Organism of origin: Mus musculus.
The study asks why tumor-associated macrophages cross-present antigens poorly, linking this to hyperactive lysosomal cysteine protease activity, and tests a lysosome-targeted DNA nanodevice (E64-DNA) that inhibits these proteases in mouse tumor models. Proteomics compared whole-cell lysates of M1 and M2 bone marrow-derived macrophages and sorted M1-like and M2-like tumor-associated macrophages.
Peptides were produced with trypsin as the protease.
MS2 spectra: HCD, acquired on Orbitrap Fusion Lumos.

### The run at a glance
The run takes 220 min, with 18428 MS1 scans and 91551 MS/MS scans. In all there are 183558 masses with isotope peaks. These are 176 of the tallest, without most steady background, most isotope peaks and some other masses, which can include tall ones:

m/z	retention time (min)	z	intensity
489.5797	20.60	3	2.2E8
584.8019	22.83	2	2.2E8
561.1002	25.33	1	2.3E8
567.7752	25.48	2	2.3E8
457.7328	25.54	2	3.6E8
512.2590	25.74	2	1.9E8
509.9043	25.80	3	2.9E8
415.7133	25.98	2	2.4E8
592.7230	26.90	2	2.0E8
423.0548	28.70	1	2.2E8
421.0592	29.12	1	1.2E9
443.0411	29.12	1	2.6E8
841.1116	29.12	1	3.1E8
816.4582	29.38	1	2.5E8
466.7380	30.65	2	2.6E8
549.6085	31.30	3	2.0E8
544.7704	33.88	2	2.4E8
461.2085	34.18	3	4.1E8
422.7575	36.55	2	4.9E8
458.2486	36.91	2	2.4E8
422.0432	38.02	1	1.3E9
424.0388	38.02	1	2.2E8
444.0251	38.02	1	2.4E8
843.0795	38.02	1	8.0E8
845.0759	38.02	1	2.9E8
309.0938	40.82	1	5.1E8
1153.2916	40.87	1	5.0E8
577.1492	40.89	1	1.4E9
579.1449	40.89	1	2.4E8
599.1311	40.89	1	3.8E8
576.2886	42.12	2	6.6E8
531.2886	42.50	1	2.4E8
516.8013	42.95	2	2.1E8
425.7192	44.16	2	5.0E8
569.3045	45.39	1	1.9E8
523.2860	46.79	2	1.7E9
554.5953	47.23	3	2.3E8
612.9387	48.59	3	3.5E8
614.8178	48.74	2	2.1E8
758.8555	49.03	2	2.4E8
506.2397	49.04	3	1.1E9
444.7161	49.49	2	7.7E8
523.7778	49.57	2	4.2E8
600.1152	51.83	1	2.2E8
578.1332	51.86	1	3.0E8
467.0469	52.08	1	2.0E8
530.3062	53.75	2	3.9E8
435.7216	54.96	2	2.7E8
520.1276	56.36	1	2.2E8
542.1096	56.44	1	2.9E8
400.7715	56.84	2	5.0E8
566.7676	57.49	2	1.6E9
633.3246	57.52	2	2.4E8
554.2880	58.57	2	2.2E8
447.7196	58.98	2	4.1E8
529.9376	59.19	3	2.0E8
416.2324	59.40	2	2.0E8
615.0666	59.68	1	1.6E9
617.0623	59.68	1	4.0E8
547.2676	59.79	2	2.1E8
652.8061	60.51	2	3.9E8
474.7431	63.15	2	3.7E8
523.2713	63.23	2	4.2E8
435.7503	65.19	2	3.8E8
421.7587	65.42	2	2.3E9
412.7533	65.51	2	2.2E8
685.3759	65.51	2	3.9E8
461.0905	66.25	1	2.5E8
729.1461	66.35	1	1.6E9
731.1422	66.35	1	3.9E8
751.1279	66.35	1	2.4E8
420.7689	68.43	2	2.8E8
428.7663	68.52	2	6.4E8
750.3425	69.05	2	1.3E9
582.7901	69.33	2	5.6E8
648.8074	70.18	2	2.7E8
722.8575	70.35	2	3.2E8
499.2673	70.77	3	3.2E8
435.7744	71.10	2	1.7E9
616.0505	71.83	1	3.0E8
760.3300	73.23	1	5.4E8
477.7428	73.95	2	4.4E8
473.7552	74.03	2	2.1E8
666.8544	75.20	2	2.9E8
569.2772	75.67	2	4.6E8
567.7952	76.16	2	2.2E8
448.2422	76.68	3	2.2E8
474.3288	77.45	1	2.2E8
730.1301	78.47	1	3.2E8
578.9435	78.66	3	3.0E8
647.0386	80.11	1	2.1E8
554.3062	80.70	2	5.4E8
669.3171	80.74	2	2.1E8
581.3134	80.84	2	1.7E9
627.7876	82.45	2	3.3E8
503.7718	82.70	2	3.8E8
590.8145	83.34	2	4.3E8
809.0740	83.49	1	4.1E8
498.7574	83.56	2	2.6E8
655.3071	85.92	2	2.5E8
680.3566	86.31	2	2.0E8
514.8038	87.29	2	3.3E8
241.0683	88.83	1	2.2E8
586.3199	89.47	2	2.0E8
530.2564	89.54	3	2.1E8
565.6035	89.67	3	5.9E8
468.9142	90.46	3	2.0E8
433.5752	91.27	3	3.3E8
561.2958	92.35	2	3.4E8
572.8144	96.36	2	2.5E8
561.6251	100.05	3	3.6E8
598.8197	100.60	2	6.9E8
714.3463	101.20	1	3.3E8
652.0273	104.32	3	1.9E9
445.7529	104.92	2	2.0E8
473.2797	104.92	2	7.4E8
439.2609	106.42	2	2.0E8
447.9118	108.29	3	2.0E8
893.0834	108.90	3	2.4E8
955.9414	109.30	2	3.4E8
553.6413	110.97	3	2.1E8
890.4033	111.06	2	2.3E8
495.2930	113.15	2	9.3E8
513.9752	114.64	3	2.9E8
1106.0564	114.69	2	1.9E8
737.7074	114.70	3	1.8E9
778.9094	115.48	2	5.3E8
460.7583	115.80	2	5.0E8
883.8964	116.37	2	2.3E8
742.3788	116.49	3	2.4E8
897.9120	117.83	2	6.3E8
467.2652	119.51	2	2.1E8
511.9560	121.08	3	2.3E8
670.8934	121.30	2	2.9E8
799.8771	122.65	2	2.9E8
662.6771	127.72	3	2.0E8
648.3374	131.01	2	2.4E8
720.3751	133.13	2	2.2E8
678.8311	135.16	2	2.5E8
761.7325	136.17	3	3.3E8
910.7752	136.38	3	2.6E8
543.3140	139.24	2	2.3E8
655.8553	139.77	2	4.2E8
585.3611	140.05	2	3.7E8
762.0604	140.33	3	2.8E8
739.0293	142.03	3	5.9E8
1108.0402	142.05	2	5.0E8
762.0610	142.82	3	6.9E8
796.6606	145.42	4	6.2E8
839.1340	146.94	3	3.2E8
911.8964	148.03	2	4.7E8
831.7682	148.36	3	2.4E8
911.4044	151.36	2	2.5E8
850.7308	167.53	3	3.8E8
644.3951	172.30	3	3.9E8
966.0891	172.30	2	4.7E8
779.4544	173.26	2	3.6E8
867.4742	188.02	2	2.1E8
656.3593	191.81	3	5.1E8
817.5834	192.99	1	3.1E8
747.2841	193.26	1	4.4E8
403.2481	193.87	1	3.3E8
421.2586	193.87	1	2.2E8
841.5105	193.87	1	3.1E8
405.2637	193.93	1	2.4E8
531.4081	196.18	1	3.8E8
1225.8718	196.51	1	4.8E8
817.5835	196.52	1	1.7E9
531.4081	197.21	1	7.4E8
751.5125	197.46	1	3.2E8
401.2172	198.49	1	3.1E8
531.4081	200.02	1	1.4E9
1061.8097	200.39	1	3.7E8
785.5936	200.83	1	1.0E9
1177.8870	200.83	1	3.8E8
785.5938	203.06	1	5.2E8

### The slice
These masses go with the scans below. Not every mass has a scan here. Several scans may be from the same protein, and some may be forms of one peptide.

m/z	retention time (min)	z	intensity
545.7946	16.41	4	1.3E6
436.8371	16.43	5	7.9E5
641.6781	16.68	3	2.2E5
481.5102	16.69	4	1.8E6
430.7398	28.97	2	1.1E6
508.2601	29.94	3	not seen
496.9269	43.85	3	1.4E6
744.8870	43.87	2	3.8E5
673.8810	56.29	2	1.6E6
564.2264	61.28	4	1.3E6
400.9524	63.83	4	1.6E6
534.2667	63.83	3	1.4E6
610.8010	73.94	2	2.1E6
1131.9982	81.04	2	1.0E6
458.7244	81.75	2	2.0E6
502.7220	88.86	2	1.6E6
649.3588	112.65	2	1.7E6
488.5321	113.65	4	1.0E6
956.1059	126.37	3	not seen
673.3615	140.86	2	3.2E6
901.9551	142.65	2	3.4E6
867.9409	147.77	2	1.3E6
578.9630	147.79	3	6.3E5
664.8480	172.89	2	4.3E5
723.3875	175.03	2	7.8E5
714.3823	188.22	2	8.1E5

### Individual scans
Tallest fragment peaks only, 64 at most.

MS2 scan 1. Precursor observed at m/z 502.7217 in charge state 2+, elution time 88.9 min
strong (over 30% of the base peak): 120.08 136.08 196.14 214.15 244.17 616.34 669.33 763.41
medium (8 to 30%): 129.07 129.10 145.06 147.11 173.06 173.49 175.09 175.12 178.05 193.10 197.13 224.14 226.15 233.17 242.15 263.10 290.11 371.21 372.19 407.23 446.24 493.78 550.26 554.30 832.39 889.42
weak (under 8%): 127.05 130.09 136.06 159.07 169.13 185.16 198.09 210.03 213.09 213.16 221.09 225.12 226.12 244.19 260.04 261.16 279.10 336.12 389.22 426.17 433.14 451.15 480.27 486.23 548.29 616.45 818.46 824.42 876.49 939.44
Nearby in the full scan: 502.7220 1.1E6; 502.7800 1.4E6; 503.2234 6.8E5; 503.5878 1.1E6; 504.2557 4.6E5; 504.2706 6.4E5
Likeliest peptide: N(deam)GYDFYPK
Reliability: secure
Also possible: none found
Protein: Tripeptidyl-peptidase 2 (Tpp2, Q64514)
Fragment matches: 120.08 (immonium F) | 129.10 (y1-H2O) | 130.09 (y1-NH3) | 136.08 (immonium Y) | 145.06 (a2) | 147.11 (y1) | 173.06 (b2) | 226.15 (y2-H2O) | 244.17 (y2) | 336.12 (b3) | 389.22 (y3-H2O) | 407.23 (y3) | 426.17 (internal YDF) | 433.14 (b4-H2O) | 451.15 (b4) | 554.30 (y4) | 669.33 (y5) | 832.39 (y6) | 889.42 (y7)

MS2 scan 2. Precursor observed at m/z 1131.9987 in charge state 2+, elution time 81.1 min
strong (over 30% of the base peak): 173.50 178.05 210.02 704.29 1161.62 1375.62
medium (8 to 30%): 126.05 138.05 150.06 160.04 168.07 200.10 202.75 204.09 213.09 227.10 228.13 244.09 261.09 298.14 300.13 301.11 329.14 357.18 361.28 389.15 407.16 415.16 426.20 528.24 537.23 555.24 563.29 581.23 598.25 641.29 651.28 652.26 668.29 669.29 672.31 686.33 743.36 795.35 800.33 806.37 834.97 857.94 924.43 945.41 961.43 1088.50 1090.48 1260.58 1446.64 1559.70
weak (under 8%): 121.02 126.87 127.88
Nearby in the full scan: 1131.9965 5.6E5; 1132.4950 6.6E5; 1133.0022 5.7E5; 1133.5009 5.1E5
Likeliest peptide: LNEGNSAMAN(deam)GIEKEPEAQEM
Reliability: secure
Also possible: none found
Protein: Septin-9 (Septin9, Q80UG5)
Fragment matches: 150.06 (y1) | 228.13 (b2) | 244.09 (internal AN(deam)G) | 261.09 (y2-H2O) | 301.11 (internal NEG) | 357.18 (b3) | 389.15 (y3-H2O) | 407.16 (y3) | 415.16 (internal NEGN) | 426.20 (internal PEAQ) | 528.24 (b5) | 555.24 (internal PEAQE) | 598.25 (b6-NH3) | 669.29 (b7-NH3) | 704.29 (y6) | 800.33 (b8-NH3) | 945.41 (y18-NH3²⁺) | 961.43 (y8) | 1090.48 (y9) | 1260.58 (y11) | 1375.62 (y12) | 1446.64 (y13) | 1559.70 (b15)

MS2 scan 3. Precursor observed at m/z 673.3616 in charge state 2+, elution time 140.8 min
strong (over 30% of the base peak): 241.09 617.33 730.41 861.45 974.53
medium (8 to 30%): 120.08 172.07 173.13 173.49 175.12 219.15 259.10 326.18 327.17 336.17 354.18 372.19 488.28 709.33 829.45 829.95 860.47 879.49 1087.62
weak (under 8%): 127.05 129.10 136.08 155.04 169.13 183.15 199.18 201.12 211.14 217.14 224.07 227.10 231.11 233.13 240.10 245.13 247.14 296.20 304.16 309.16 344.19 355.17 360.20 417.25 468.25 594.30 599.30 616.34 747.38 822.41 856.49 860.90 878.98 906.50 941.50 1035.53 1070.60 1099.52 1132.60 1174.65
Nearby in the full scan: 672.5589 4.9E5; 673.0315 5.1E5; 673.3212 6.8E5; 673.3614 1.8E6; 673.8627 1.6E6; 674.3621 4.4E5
Likeliest peptide: GNSIIMLEALER
Reliability: secure
Also possible: none found
Protein: Small nuclear ribonucleoprotein G (Snrpg, P62309)
Fragment matches: 155.04 (b2-NH3) | 172.07 (b2) | 173.13 (internal SI-CO) | 175.12 (y1) | 201.12 (internal SI) | 217.14 (internal IM-CO) | 241.09 (b3-H2O) | 245.13 (internal IM) | 259.10 (b3) | 304.16 (y2) | 344.19 (a4) | 354.18 (b4-H2O) | 372.19 (b4) | 417.25 (y3) | 488.28 (y4) | 617.33 (y5) | 730.41 (y6) | 861.45 (y7) | 974.53 (y8) | 1070.60 (y9-NH3) | 1087.62 (y9) | 1174.65 (y10)

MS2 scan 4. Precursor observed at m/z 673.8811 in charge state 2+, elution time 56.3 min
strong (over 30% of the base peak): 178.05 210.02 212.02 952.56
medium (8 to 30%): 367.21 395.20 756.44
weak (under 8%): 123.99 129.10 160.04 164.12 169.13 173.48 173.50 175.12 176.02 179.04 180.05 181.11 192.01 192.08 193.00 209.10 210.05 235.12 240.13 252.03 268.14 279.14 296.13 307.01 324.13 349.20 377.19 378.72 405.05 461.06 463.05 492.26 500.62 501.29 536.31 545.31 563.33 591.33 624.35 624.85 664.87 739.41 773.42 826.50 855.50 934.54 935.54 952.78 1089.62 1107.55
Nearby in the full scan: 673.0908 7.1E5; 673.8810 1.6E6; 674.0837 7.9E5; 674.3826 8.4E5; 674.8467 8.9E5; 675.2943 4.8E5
Likeliest peptide: VSAHPVPLNTGVR
Reliability: secure
Also possible: none found
Protein: N-myc-interactor (Nmi, O35309)
Fragment matches: 175.12 (y1) | 240.13 (b3-H2O) | 296.13 (internal SAH) | 367.21 (a4) | 377.19 (b4-H2O) | 378.72 (y7²⁺) | 395.20 (b4) | 492.26 (b5) | 536.31 (y10-H2O²⁺) | 545.31 (y10²⁺) | 563.33 (a6) | 591.33 (b6) | 624.35 (y12²⁺) | 624.85 (y12²⁺ 13C) | 664.87 (parent-H2O²⁺) | 739.41 (y7-NH3) | 756.44 (y7) | 855.50 (y8) | 934.54 (y9-H2O) | 935.54 (y9-NH3) | 952.56 (y9) | 1089.62 (y10)

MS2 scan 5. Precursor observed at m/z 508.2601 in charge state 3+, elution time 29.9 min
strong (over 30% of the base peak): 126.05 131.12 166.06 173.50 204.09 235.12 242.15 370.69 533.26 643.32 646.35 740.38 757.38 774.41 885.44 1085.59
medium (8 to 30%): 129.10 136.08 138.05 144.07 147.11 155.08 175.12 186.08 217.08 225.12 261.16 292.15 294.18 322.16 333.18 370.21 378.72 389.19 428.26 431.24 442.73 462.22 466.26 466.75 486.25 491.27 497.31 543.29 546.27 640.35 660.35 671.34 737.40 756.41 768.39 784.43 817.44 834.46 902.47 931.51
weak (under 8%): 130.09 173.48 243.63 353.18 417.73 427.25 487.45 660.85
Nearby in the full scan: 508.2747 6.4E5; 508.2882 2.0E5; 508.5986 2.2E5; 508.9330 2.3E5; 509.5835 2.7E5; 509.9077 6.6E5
Likeliest peptide: no reliable match

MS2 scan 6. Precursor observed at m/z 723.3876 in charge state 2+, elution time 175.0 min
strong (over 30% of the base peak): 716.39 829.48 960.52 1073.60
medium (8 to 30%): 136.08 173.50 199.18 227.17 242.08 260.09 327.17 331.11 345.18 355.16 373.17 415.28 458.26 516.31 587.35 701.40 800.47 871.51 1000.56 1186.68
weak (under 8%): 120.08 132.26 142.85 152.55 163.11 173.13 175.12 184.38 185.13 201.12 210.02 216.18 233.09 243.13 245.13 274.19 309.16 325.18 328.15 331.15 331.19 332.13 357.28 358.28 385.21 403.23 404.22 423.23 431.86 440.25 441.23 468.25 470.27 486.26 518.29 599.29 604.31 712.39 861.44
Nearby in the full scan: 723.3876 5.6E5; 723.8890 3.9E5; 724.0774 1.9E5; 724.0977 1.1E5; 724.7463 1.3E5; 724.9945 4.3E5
Likeliest peptide: GN(deam)SIIMLEALERV
Reliability: secure
Also possible: none found
Protein: Small nuclear ribonucleoprotein G (Snrpg, P62309)
Fragment matches: 173.13 (internal SI-CO) | 185.13 (internal AL) | 199.18 (internal II-CO) | 201.12 (internal SI) | 227.17 (internal II) | 242.08 (b3-H2O) | 243.13 (internal LE) | 245.13 (internal IM) | 260.09 (b3) | 274.19 (y2) | 345.18 (a4) | 355.16 (b4-H2O) | 373.17 (b4) | 403.23 (y3) | 458.26 (a5) | 468.25 (b5-H2O) | 486.26 (b5) | 516.31 (y4) | 587.35 (y5) | 599.29 (b6-H2O) | 716.39 (y6) | 829.48 (y7) | 960.52 (y8) | 1073.60 (y9) | 1186.68 (y10)

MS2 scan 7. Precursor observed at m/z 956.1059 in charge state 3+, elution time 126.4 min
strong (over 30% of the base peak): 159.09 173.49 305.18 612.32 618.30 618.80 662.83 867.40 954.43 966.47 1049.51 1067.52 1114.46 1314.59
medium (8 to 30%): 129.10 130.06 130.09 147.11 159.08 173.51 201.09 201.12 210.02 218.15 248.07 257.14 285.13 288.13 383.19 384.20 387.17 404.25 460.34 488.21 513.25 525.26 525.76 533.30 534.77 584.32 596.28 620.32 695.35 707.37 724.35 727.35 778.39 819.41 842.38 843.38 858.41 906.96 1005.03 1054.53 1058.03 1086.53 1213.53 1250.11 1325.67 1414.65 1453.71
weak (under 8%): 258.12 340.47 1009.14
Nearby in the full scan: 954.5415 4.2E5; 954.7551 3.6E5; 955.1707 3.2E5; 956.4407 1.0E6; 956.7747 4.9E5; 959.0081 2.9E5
Likeliest peptide: HFVEVPEGATWAEVTVC(cam)SC(cam)SSEVSAK
Reliability: secure
Also possible: none found
Protein: Tripeptidyl-peptidase 2 (Tpp2, Q64514)
Fragment matches: 129.10 (y1-H2O) | 130.09 (y1-NH3) | 147.11 (y1) | 159.08 (internal SA) | 159.09 (immonium W) | 201.09 (internal AE) | 201.12 (y2-NH3) | 218.15 (y2) | 248.07 (internal C(cam)S) | 257.14 (a2) | 258.12 (internal WA) | 285.13 (b2) | 288.13 (internal TW) | 305.18 (y3) | 383.19 (internal VPEG) | 384.20 (b3) | 387.17 (internal WAE) | 404.25 (y4) | 488.21 (internal TWAE) | 513.25 (b4) | 525.26 (b10-H2O²⁺) | 525.76 (b10-H2O²⁺ 13C) | 533.30 (y5) | 584.32 (a5) | 612.32 (b5) | 618.30 (b11-H2O²⁺) | 618.80 (b11-H2O²⁺ 13C) | 620.32 (y6) | 662.83 (b12²⁺) | 707.37 (y7) | 727.35 (b13²⁺) | 867.40 (y8) | 954.43 (y9) | 966.47 (b9) | 1049.51 (b10-H2O) | 1067.52 (b10) | 1114.46 (y10) | 1213.53 (y11) | 1314.59 (y12) | 1453.71 (b13)

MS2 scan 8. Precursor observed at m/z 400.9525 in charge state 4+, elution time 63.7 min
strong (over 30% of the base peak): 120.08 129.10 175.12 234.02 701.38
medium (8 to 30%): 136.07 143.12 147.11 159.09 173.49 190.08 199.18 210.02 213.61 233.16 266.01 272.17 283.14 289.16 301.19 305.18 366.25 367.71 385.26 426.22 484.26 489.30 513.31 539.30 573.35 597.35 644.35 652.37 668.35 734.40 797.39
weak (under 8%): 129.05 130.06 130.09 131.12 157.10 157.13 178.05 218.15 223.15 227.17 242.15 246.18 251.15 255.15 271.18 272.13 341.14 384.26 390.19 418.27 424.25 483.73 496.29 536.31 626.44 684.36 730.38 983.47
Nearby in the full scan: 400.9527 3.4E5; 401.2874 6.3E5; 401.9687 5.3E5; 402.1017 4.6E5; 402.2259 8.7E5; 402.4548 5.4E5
Likeliest peptide: FIKDNWEELHNR
Reliability: secure
Also possible: none found
Protein: Puromycin-sensitive aminopeptidase (Npepps, Q11011)
Fragment matches: 120.08 (immonium F) | 159.09 (immonium W) | 175.12 (y1) | 213.61 (y3²⁺) | 233.16 (a2) | 272.13 (y2-NH3) | 289.16 (y2) | 390.19 (y6-H2O²⁺) | 426.22 (y3) | 483.73 (y7-NH3²⁺) | 539.30 (y4) | 668.35 (y5) | 797.39 (y6) | 983.47 (y7)
Likely co-fragmented peptide: FYALSAK (2+), giving 147.11 (y1) | 218.15 (y2) | 305.18 (y3) | 418.27 (y4) | 489.30 (y5) | 652.37 (y6)

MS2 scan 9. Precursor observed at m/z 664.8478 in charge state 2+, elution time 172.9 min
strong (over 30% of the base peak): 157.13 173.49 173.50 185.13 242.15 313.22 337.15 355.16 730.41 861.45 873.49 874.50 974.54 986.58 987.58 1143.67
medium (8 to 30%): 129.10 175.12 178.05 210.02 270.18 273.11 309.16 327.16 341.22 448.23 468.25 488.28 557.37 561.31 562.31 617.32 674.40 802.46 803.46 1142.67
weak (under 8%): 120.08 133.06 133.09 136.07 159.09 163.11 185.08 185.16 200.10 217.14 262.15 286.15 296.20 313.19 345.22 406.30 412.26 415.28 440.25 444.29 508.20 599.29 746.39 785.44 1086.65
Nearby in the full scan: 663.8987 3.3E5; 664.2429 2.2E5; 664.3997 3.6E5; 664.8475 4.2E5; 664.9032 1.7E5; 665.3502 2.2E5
Compared with scan 3, this peptide measures about 17.03 Da lighter. The peaks in common include scan 3's y1, y4, y5, y6, y7 and y8. Moved by the same mass: scan 3's b4 to 355.16.
Likeliest peptide: GN(-nh3)SIIMLEALER
Reliability: favoured
Also possible: none found
Protein: Small nuclear ribonucleoprotein G (Snrpg, P62309), if the peptide is right
Fragment matches: 175.12 (y1) | 286.15 (y2-H2O) | 327.16 (a4) | 337.15 (b4-H2O) | 355.16 (b4) | 468.25 (b5) | 488.28 (y4) | 617.32 (y5) | 730.41 (y6) | 861.45 (y7) | 974.54 (y8)

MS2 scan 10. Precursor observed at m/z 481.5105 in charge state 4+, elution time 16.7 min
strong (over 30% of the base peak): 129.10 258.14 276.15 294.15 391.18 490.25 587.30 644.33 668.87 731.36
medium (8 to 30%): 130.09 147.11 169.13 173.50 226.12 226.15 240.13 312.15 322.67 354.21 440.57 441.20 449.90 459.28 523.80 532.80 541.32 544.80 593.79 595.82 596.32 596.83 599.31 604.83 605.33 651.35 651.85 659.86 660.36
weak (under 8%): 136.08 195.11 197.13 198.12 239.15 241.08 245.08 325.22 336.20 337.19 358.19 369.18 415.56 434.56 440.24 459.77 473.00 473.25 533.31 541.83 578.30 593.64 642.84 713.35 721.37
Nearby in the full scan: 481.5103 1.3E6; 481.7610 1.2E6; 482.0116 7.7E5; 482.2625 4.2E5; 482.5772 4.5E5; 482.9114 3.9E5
Likeliest peptide: KPQKPVKEEQSGPVDEK
Reliability: secure
Also possible: none found
Protein: Vacuolar protein sorting-associated protein 4B (Vps4b, P46467)
Fragment matches: 129.10 (y1-H2O) | 130.09 (y1-NH3) | 147.11 (y1) | 169.13 (internal PV-CO) | 197.13 (internal PV) | 198.12 (internal PQ-CO) | 226.12 (internal PQ) | 226.15 (b2) | 245.08 (internal DE) | 258.14 (y2-H2O) | 276.15 (y2) | 294.15 (y5²⁺) | 312.15 (internal PVD) | 322.67 (y6²⁺) | 325.22 (internal KPV) | 336.20 (b3-H2O) | 337.19 (b3-NH3) | 354.21 (b3) | 369.18 (internal GPVD) | 391.18 (y3) | 441.20 (internal PVDE) | 459.28 (b8-H2O²⁺) | 459.77 (b8-NH3²⁺) | 490.25 (y4) | 523.80 (b9-H2O²⁺) | 532.80 (b9²⁺) | 587.30 (y5) | 596.83 (b10²⁺) | 644.33 (y6) | 659.86 (b12-H2O²⁺) | 660.36 (b12-NH3²⁺) | 668.87 (b12²⁺) | 713.35 (y7-H2O) | 721.37 (y13²⁺) | 731.36 (y7)

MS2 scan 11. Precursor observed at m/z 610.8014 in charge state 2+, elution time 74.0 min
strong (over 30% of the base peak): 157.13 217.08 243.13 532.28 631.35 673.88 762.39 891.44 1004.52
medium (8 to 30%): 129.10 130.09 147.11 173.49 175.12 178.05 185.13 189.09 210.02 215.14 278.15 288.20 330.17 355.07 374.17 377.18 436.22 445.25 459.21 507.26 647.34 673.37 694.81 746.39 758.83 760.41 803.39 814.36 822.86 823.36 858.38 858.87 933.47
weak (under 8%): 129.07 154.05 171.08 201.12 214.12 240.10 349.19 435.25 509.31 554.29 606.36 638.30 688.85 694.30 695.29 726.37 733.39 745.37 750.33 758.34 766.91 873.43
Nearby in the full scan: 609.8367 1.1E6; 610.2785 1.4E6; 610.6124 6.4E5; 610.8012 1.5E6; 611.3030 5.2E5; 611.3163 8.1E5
Likeliest peptide: SELEMVSGNVR
Reliability: secure
Also possible: none found
Protein: Target of Myb1 membrane trafficking protein (Tom1, O88746)
Fragment matches: 175.12 (y1) | 189.09 (a2) | 214.12 (internal NV) | 215.14 (internal EL-CO) | 217.08 (b2) | 243.13 (internal EL) | 330.17 (b3) | 374.17 (internal LEM) | 445.25 (y4) | 459.21 (b4) | 532.28 (y5) | 631.35 (y6) | 745.37 (y7-NH3) | 758.34 (b7-H2O) | 762.39 (y7) | 873.43 (y8-H2O) | 891.44 (y8) | 1004.52 (y9)
Likely co-fragmented peptide: LAEQAERYDDMASAMK (3+), giving 147.11 (y1) | 185.13 (b2) | 278.15 (y2) | 349.19 (y3) | 436.22 (y4) | 507.26 (y5) | 638.30 (y6)

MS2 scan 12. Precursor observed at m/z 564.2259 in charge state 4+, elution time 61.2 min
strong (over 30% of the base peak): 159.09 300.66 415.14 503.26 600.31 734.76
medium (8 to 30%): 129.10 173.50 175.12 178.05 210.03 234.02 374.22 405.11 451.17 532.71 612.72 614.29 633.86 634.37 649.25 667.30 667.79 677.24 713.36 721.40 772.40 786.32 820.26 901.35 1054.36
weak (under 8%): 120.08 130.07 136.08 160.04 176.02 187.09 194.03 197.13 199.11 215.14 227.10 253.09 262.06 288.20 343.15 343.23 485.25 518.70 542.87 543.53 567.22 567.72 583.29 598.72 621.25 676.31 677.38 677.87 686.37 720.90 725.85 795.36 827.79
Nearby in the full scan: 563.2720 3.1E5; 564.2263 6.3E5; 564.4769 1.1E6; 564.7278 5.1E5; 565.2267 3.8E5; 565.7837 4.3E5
Likeliest peptide: C(pyrocam)RDPHHDYC(cam)EDWPEAQR
Reliability: favoured
Also possible: none found
Protein: ER membrane protein complex subunit 8 (Emc8, O70378), if the peptide is right
Fragment matches: 136.08 (immonium Y) | 159.09 (immonium W) | 175.12 (y1) | 199.11 (internal PE-CO) | 227.10 (internal PE) | 253.09 (internal HD) | 300.66 (y5²⁺) | 374.22 (y3) | 405.11 (internal C(cam)ED) | 415.14 (b3) | 451.17 (b7²⁺) | 485.25 (y4-H2O) | 503.26 (y4) | 532.71 (b8²⁺) | 583.29 (y5-NH3) | 600.31 (y5) | 612.72 (b9²⁺) | 621.25 (a5) | 649.25 (b5) | 677.24 (b10²⁺) | 734.76 (b11²⁺) | 786.32 (b6) | 827.79 (b12²⁺) | 901.35 (b7)

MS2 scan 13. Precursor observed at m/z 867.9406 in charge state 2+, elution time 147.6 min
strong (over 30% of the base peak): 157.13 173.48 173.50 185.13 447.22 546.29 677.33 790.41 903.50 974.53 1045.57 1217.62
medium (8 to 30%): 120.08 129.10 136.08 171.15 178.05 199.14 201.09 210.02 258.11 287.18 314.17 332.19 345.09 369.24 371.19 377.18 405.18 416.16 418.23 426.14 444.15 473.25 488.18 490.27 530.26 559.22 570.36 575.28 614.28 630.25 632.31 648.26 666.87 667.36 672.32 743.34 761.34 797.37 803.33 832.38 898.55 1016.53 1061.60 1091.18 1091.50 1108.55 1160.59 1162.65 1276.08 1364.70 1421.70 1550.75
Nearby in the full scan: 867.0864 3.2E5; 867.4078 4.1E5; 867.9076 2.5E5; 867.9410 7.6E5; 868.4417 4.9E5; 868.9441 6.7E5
Likeliest peptide: IAEGFGDAALIMVDNAK
Reliability: secure
Also possible: none found
Protein: ER membrane protein complex subunit 8 (Emc8, O70378)
Fragment matches: 120.08 (immonium F) | 129.10 (y1-H2O) | 157.13 (a2) | 185.13 (b2) | 201.09 (internal AE) | 258.11 (internal AEG) | 314.17 (b3) | 332.19 (y3) | 371.19 (b4) | 405.18 (internal AEGF) | 447.22 (y4) | 546.29 (y5) | 575.28 (b6) | 677.33 (y6) | 743.34 (b8-H2O) | 761.34 (b8) | 790.41 (y7) | 832.38 (b9) | 903.50 (y8) | 974.53 (y9) | 1045.57 (y10) | 1160.59 (y11) | 1217.62 (y12) | 1364.70 (y13) | 1421.70 (y14) | 1550.75 (y15)

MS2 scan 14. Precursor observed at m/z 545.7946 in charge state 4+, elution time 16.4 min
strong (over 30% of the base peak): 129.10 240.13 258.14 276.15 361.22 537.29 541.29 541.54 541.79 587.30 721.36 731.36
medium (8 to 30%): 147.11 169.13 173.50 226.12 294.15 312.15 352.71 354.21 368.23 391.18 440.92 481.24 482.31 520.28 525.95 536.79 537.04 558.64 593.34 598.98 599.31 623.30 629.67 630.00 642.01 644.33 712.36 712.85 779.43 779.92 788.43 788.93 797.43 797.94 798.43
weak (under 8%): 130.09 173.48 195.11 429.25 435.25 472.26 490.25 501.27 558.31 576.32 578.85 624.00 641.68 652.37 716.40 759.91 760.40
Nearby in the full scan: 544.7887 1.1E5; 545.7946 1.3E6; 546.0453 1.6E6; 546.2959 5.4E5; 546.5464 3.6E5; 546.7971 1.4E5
Compared with scan 10, this peptide measures about 257.14 Da heavier. The peaks in common include that scan's y2, y3, y4, y5, y5²⁺, y6, y7 and y13²⁺. Shifted by that mass, divided by the ion's charge: that scan's b12²⁺ to 797.43 (b14²⁺ here).
Likeliest peptide: EKKPQKPVKEEQSGPVDEK
Reliability: secure
Also possible: none found
Protein: Vacuolar protein sorting-associated protein 4B (Vps4b, P46467)
Fragment matches: 129.10 (y1-H2O) | 130.09 (y1-NH3) | 147.11 (y1) | 226.12 (internal PQ) | 240.13 (b2-H2O) | 258.14 (b2) | 276.15 (y2) | 294.15 (y5²⁺) | 312.15 (internal PVD) | 354.21 (internal KPQ) | 361.22 (b6-H2O²⁺) | 368.23 (b3-H2O) | 391.18 (y3) | 481.24 (y13³⁺) | 482.31 (internal KKPQ) | 490.25 (y4) | 541.29 (parent-H2O⁴⁺) | 541.54 (parent-NH3⁴⁺) | 541.79 (parent-NH3⁴⁺ 13C) | 587.30 (y5) | 593.34 (b5-H2O) | 598.98 (y16³⁺) | 599.31 (y16³⁺ 13C) | 623.30 (y11²⁺) | 641.68 (y17³⁺) | 642.01 (y17³⁺ 13C) | 644.33 (y6) | 652.37 (b11-H2O²⁺) | 712.36 (y13-H2O²⁺) | 712.85 (y13-NH3²⁺) | 716.40 (b12-H2O²⁺) | 721.36 (y13²⁺) | 731.36 (y7) | 759.91 (b13-H2O²⁺) | 760.40 (b13-NH3²⁺) | 788.43 (b14-H2O²⁺) | 788.93 (b14-NH3²⁺) | 797.43 (b14²⁺) | 797.94 (b14²⁺ 13C)

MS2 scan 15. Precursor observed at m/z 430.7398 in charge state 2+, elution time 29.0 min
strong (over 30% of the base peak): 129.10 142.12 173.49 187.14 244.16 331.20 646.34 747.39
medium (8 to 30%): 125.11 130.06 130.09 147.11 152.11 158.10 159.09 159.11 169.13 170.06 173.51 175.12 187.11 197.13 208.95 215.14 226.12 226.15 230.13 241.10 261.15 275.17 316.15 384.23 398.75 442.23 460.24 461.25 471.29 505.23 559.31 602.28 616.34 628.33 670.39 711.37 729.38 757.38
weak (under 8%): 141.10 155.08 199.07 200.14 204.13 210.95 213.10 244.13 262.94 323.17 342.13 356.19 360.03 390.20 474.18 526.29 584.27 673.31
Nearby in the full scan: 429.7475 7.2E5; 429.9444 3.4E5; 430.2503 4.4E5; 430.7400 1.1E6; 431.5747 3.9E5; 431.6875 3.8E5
Likeliest peptide: LTSVESPK
Reliability: secure
Also possible: none found
Protein: N-myc-interactor (Nmi, O35309)
Fragment matches: 129.10 (y1-H2O) | 130.09 (y1-NH3) | 147.11 (y1) | 159.11 (internal SV-CO) | 187.11 (internal SV) | 187.14 (a2) | 197.13 (b2-H2O) | 215.14 (b2) | 226.15 (y2-H2O) | 244.16 (y2) | 316.15 (internal SVE) | 331.20 (y3) | 442.23 (y4-H2O) | 460.24 (y4) | 559.31 (y5) | 628.33 (y6-H2O) | 646.34 (y6) | 729.38 (y7-H2O) | 747.39 (y7)

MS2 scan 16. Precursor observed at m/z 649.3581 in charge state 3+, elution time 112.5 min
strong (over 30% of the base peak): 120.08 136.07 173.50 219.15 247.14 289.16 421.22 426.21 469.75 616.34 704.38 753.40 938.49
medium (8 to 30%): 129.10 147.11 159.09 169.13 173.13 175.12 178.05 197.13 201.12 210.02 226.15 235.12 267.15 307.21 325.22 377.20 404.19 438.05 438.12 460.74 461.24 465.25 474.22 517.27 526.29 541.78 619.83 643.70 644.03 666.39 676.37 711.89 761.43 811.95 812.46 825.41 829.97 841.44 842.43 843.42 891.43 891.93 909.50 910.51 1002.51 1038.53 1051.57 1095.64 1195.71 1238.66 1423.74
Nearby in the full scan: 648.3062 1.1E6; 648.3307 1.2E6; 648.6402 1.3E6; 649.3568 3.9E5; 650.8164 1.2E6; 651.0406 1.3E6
Likeliest peptide: not identified

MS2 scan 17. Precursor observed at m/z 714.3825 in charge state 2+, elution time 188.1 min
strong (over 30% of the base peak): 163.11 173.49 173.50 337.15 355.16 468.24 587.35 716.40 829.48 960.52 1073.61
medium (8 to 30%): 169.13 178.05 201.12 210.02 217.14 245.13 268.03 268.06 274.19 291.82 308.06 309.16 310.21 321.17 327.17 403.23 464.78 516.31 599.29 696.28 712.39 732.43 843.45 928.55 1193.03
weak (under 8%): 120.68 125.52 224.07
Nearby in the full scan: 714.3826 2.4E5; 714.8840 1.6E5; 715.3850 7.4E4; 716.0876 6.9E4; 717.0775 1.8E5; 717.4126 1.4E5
Relative to scan 6, the neutral mass is about 18.01 Da lighter. Shared peaks include that scan's y2, y3, y4, y5, y6, y7, y8 and y9. Moved by the same mass: scan 6's b4 to 355.16, b5 to 468.24.
Likeliest peptide: GN(-nh3)SIIMLEALERV
Reliability: favoured
Also possible: none found
Protein: Small nuclear ribonucleoprotein G (Snrpg, P62309), if the peptide is right
Fragment matches: 201.12 (internal SI) | 217.14 (internal IM-CO) | 224.07 (b3-H2O) | 245.13 (internal IM) | 274.19 (y2) | 327.17 (a4) | 337.15 (b4-H2O) | 355.16 (b4) | 403.23 (y3) | 468.24 (b5) | 516.31 (y4) | 587.35 (y5) | 716.40 (y6) | 829.48 (y7) | 960.52 (y8) | 1073.61 (y9)

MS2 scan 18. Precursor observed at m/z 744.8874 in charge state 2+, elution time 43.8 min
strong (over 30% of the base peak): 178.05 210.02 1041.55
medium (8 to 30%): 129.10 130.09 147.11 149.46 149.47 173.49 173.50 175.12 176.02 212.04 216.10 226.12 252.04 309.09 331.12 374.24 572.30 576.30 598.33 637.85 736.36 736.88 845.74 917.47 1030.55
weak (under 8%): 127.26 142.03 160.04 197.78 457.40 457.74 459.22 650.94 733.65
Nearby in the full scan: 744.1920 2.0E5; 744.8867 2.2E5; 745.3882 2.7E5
Likeliest peptide: SQDKLNQVSN(deam)NIK
Reliability: probable
Also possible: none found
Protein: Very-long-chain 3-oxoacyl-CoA reductase (Hsd17b12, O70503)
Fragment matches: 129.10 (y1-H2O) | 130.09 (y1-NH3) | 147.11 (y1) | 216.10 (b2) | 331.12 (b3) | 374.24 (y3) | 459.22 (b4) | 572.30 (b5) | 576.30 (y5) | 736.36 (parent-NH3²⁺) | 917.47 (y8) | 1030.55 (y9)

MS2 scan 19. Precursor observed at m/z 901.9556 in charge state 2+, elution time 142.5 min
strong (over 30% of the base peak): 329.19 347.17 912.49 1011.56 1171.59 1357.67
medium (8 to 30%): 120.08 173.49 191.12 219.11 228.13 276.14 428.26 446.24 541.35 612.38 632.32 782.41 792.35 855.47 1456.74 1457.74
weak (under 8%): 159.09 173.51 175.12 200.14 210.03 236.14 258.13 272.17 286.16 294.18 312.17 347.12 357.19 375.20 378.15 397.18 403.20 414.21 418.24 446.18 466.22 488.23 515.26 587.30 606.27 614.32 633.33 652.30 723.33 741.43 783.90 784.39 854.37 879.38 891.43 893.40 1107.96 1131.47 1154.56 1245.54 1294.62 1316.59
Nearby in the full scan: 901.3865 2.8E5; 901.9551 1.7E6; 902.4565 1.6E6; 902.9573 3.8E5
Likeliest peptide: AFQVWC(cam)VGNEALVGPR
Reliability: secure
Also possible: none found
Protein: Very-long-chain 3-oxoacyl-CoA reductase (Hsd17b12, O70503)
Fragment matches: 120.08 (immonium F) | 159.09 (immonium W) | 175.12 (y1) | 191.12 (a2) | 200.14 (internal QV-CO) | 219.11 (b2) | 228.13 (internal QV) | 272.17 (y2) | 276.14 (internal FQ) | 286.16 (internal VW) | 312.17 (y3-NH3) | 329.19 (y3) | 347.17 (b3) | 375.20 (internal FQV) | 418.24 (a4) | 428.26 (y4) | 446.24 (b4) | 541.35 (y5) | 612.38 (y6) | 632.32 (b5) | 741.43 (y7) | 783.90 (y14-H2O²⁺) | 784.39 (y14-NH3²⁺) | 792.35 (b6) | 855.47 (y8) | 912.49 (y9) | 1011.56 (y10) | 1154.56 (y11-NH3) | 1171.59 (y11) | 1245.54 (b11-NH3) | 1357.67 (y12) | 1456.74 (y13) | 1457.74 (y13 13C)

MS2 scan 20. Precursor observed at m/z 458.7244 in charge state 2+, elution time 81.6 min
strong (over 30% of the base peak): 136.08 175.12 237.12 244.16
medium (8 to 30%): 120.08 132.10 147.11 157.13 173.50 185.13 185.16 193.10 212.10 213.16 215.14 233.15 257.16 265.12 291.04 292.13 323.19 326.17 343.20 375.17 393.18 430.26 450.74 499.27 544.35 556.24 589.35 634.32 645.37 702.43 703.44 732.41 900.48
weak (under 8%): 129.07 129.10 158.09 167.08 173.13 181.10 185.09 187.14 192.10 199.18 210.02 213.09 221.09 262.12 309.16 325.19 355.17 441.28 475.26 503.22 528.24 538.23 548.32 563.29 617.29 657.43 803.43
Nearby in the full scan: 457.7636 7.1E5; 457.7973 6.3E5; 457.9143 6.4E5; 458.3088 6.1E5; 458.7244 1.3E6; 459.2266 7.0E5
Likeliest peptide: TYAGYQTL
Reliability: secure
Also possible: none found
Protein: Isoform LAMP-2C of Lysosome-associated membrane glycoprotein 2 (Lamp2, P17047-3) (or a close relative)
Fragment matches: 132.10 (y1) | 136.08 (immonium Y) | 215.14 (y2-H2O) | 233.15 (y2) | 237.12 (a2) | 265.12 (b2) | 292.13 (internal YAG) | 343.20 (y3-H2O) | 375.17 (b4-H2O) | 393.18 (b4) | 528.24 (a5) | 538.23 (b5-H2O) | 556.24 (b5) | 563.29 (y5-H2O) | 634.32 (y6-H2O)

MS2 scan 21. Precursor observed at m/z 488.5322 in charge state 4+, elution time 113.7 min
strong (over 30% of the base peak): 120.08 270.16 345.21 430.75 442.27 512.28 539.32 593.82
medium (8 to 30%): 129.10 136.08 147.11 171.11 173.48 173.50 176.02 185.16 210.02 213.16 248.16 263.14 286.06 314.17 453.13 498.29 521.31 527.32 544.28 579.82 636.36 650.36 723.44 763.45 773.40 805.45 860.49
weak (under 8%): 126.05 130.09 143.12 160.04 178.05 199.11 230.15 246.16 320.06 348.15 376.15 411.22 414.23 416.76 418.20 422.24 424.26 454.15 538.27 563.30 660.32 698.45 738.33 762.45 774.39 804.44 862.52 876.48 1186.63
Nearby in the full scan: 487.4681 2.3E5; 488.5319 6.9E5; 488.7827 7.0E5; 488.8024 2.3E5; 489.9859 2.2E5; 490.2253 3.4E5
Likeliest peptide: KADVIPVHYYLIPPPTK
Reliability: secure
Also possible: none found
Protein: a variant or close relative of Tripeptidyl-peptidase 2 (Tpp2, Q64514)
Fragment matches: 129.10 (y1-H2O) | 130.09 (y1-NH3) | 136.08 (immonium Y) | 147.11 (y1) | 185.16 (internal VI-CO) | 199.11 (b4-NH3²⁺) | 213.16 (internal VI) | 230.15 (y2-H2O) | 248.16 (y2) | 270.16 (y5²⁺) | 345.21 (y3) | 414.23 (b4) | 422.24 (b8-NH3²⁺) | 424.26 (y4-H2O) | 430.75 (b8²⁺) | 442.27 (y4) | 512.28 (b9²⁺) | 521.31 (y5-H2O) | 527.32 (b5) | 539.32 (y5) | 593.82 (b10²⁺) | 650.36 (b11²⁺) | 723.44 (b7) | 773.40 (internal PVHYYL) | 860.49 (b8) | 876.48 (y15²⁺) | 1186.63 (b10)

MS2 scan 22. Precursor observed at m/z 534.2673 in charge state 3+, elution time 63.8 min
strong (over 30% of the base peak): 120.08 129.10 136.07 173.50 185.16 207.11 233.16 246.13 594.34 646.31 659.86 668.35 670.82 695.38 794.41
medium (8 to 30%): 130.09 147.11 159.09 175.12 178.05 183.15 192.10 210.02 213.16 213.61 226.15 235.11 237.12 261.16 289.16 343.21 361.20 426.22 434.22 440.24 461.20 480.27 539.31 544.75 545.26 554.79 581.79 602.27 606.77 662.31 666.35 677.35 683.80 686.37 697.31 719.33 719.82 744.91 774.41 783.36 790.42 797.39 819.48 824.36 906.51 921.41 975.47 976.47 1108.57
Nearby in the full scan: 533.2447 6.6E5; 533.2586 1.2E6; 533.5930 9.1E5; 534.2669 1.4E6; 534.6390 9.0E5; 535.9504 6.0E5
Same neutral mass as scan 8, in a different charge state and at about the same time. Shared peaks include scan 8's y1, y2, y3, y3²⁺, y4, y5 and y6.
Likeliest peptide: FIKDNWEELHNR
Reliability: secure
Also possible: none found
Protein: Puromycin-sensitive aminopeptidase (Npepps, Q11011)
Fragment matches: 120.08 (immonium F) | 159.09 (immonium W) | 175.12 (y1) | 213.61 (y3²⁺) | 233.16 (a2) | 261.16 (b2) | 289.16 (y2) | 426.22 (y3) | 539.31 (y4) | 606.77 (y9²⁺) | 662.31 (y10-NH3²⁺) | 668.35 (y5) | 670.82 (y10²⁺) | 797.39 (y6)
Likely co-fragmented peptide: IVAPISDSPKPPPQR (3+), giving 213.16 (b2) | 594.34 (y5) | 819.48 (y7) | 906.51 (y8) | 1108.57 (y10)

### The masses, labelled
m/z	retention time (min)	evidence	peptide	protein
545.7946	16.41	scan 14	EKKPQKPVKEEQSGPVDEK	Vps4b
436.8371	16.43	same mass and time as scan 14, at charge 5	EKKPQKPVKEEQSGPVDEK	Vps4b
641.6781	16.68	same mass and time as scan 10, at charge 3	KPQKPVKEEQSGPVDEK	Vps4b
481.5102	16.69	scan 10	KPQKPVKEEQSGPVDEK	Vps4b
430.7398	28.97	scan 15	LTSVESPK	Nmi
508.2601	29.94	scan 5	unknown	-
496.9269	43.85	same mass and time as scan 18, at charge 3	SQDKLNQVSN(deam)NIK	Hsd17b12
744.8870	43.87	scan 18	SQDKLNQVSN(deam)NIK	Hsd17b12
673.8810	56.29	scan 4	VSAHPVPLNTGVR	Nmi
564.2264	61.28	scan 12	C(pyrocam)RDPHHDYC(cam)EDWPEAQR (uncertain)	Emc8, if the peptide is right
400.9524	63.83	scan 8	FIKDNWEELHNR	Npepps
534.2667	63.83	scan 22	FIKDNWEELHNR	Npepps
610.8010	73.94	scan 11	SELEMVSGNVR	Tom1
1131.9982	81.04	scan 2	LNEGNSAMAN(deam)GIEKEPEAQEM	Septin9
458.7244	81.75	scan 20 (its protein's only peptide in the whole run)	TYAGYQTL	Lamp2 (or a close relative) (rests on one peptide)
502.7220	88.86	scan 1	N(deam)GYDFYPK	Tpp2
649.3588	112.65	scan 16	unknown	-
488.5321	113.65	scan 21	KADVIPVHYYLIPPPTK	a variant or close relative of Tpp2
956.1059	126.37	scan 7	HFVEVPEGATWAEVTVC(cam)SC(cam)SSEVSAK	Tpp2
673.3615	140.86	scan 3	GNSIIMLEALER	Snrpg
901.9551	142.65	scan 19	AFQVWC(cam)VGNEALVGPR	Hsd17b12
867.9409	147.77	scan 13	IAEGFGDAALIMVDNAK	Emc8
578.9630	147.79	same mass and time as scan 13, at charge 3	IAEGFGDAALIMVDNAK	Emc8
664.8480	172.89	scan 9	GN(-nh3)SIIMLEALER (uncertain)	Snrpg, if the peptide is right
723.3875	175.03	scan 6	GN(deam)SIIMLEALERV	Snrpg
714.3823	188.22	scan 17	GN(-nh3)SIIMLEALERV (uncertain)	Snrpg, if the peptide is right

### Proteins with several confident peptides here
- Scans 1, 7 and 21: 3 peptides of Tripeptidyl-peptidase 2 (Tpp2, Q64514) or of its close relatives.
- Scans 3 and 6: 2 peptides of Small nuclear ribonucleoprotein G (Snrpg, P62309). These scans cover residues 64-76 of its 76 residues. Scans 9 and 17 may belong here too.
- Scans 4 and 15: 2 peptides of N-myc-interactor (Nmi, O35309). These scans cover residues 72-79 and 136-148 of its 314 residues.
- Scans 10 and 14: 2 peptides of Vacuolar protein sorting-associated protein 4B (Vps4b, P46467). These scans cover residues 80-98 of its 444 residues.
- Scans 18 and 19: 2 peptides of Very-long-chain 3-oxoacyl-CoA reductase (Hsd17b12, O70503). These scans cover residues 33-48 and 83-95 of its 312 residues.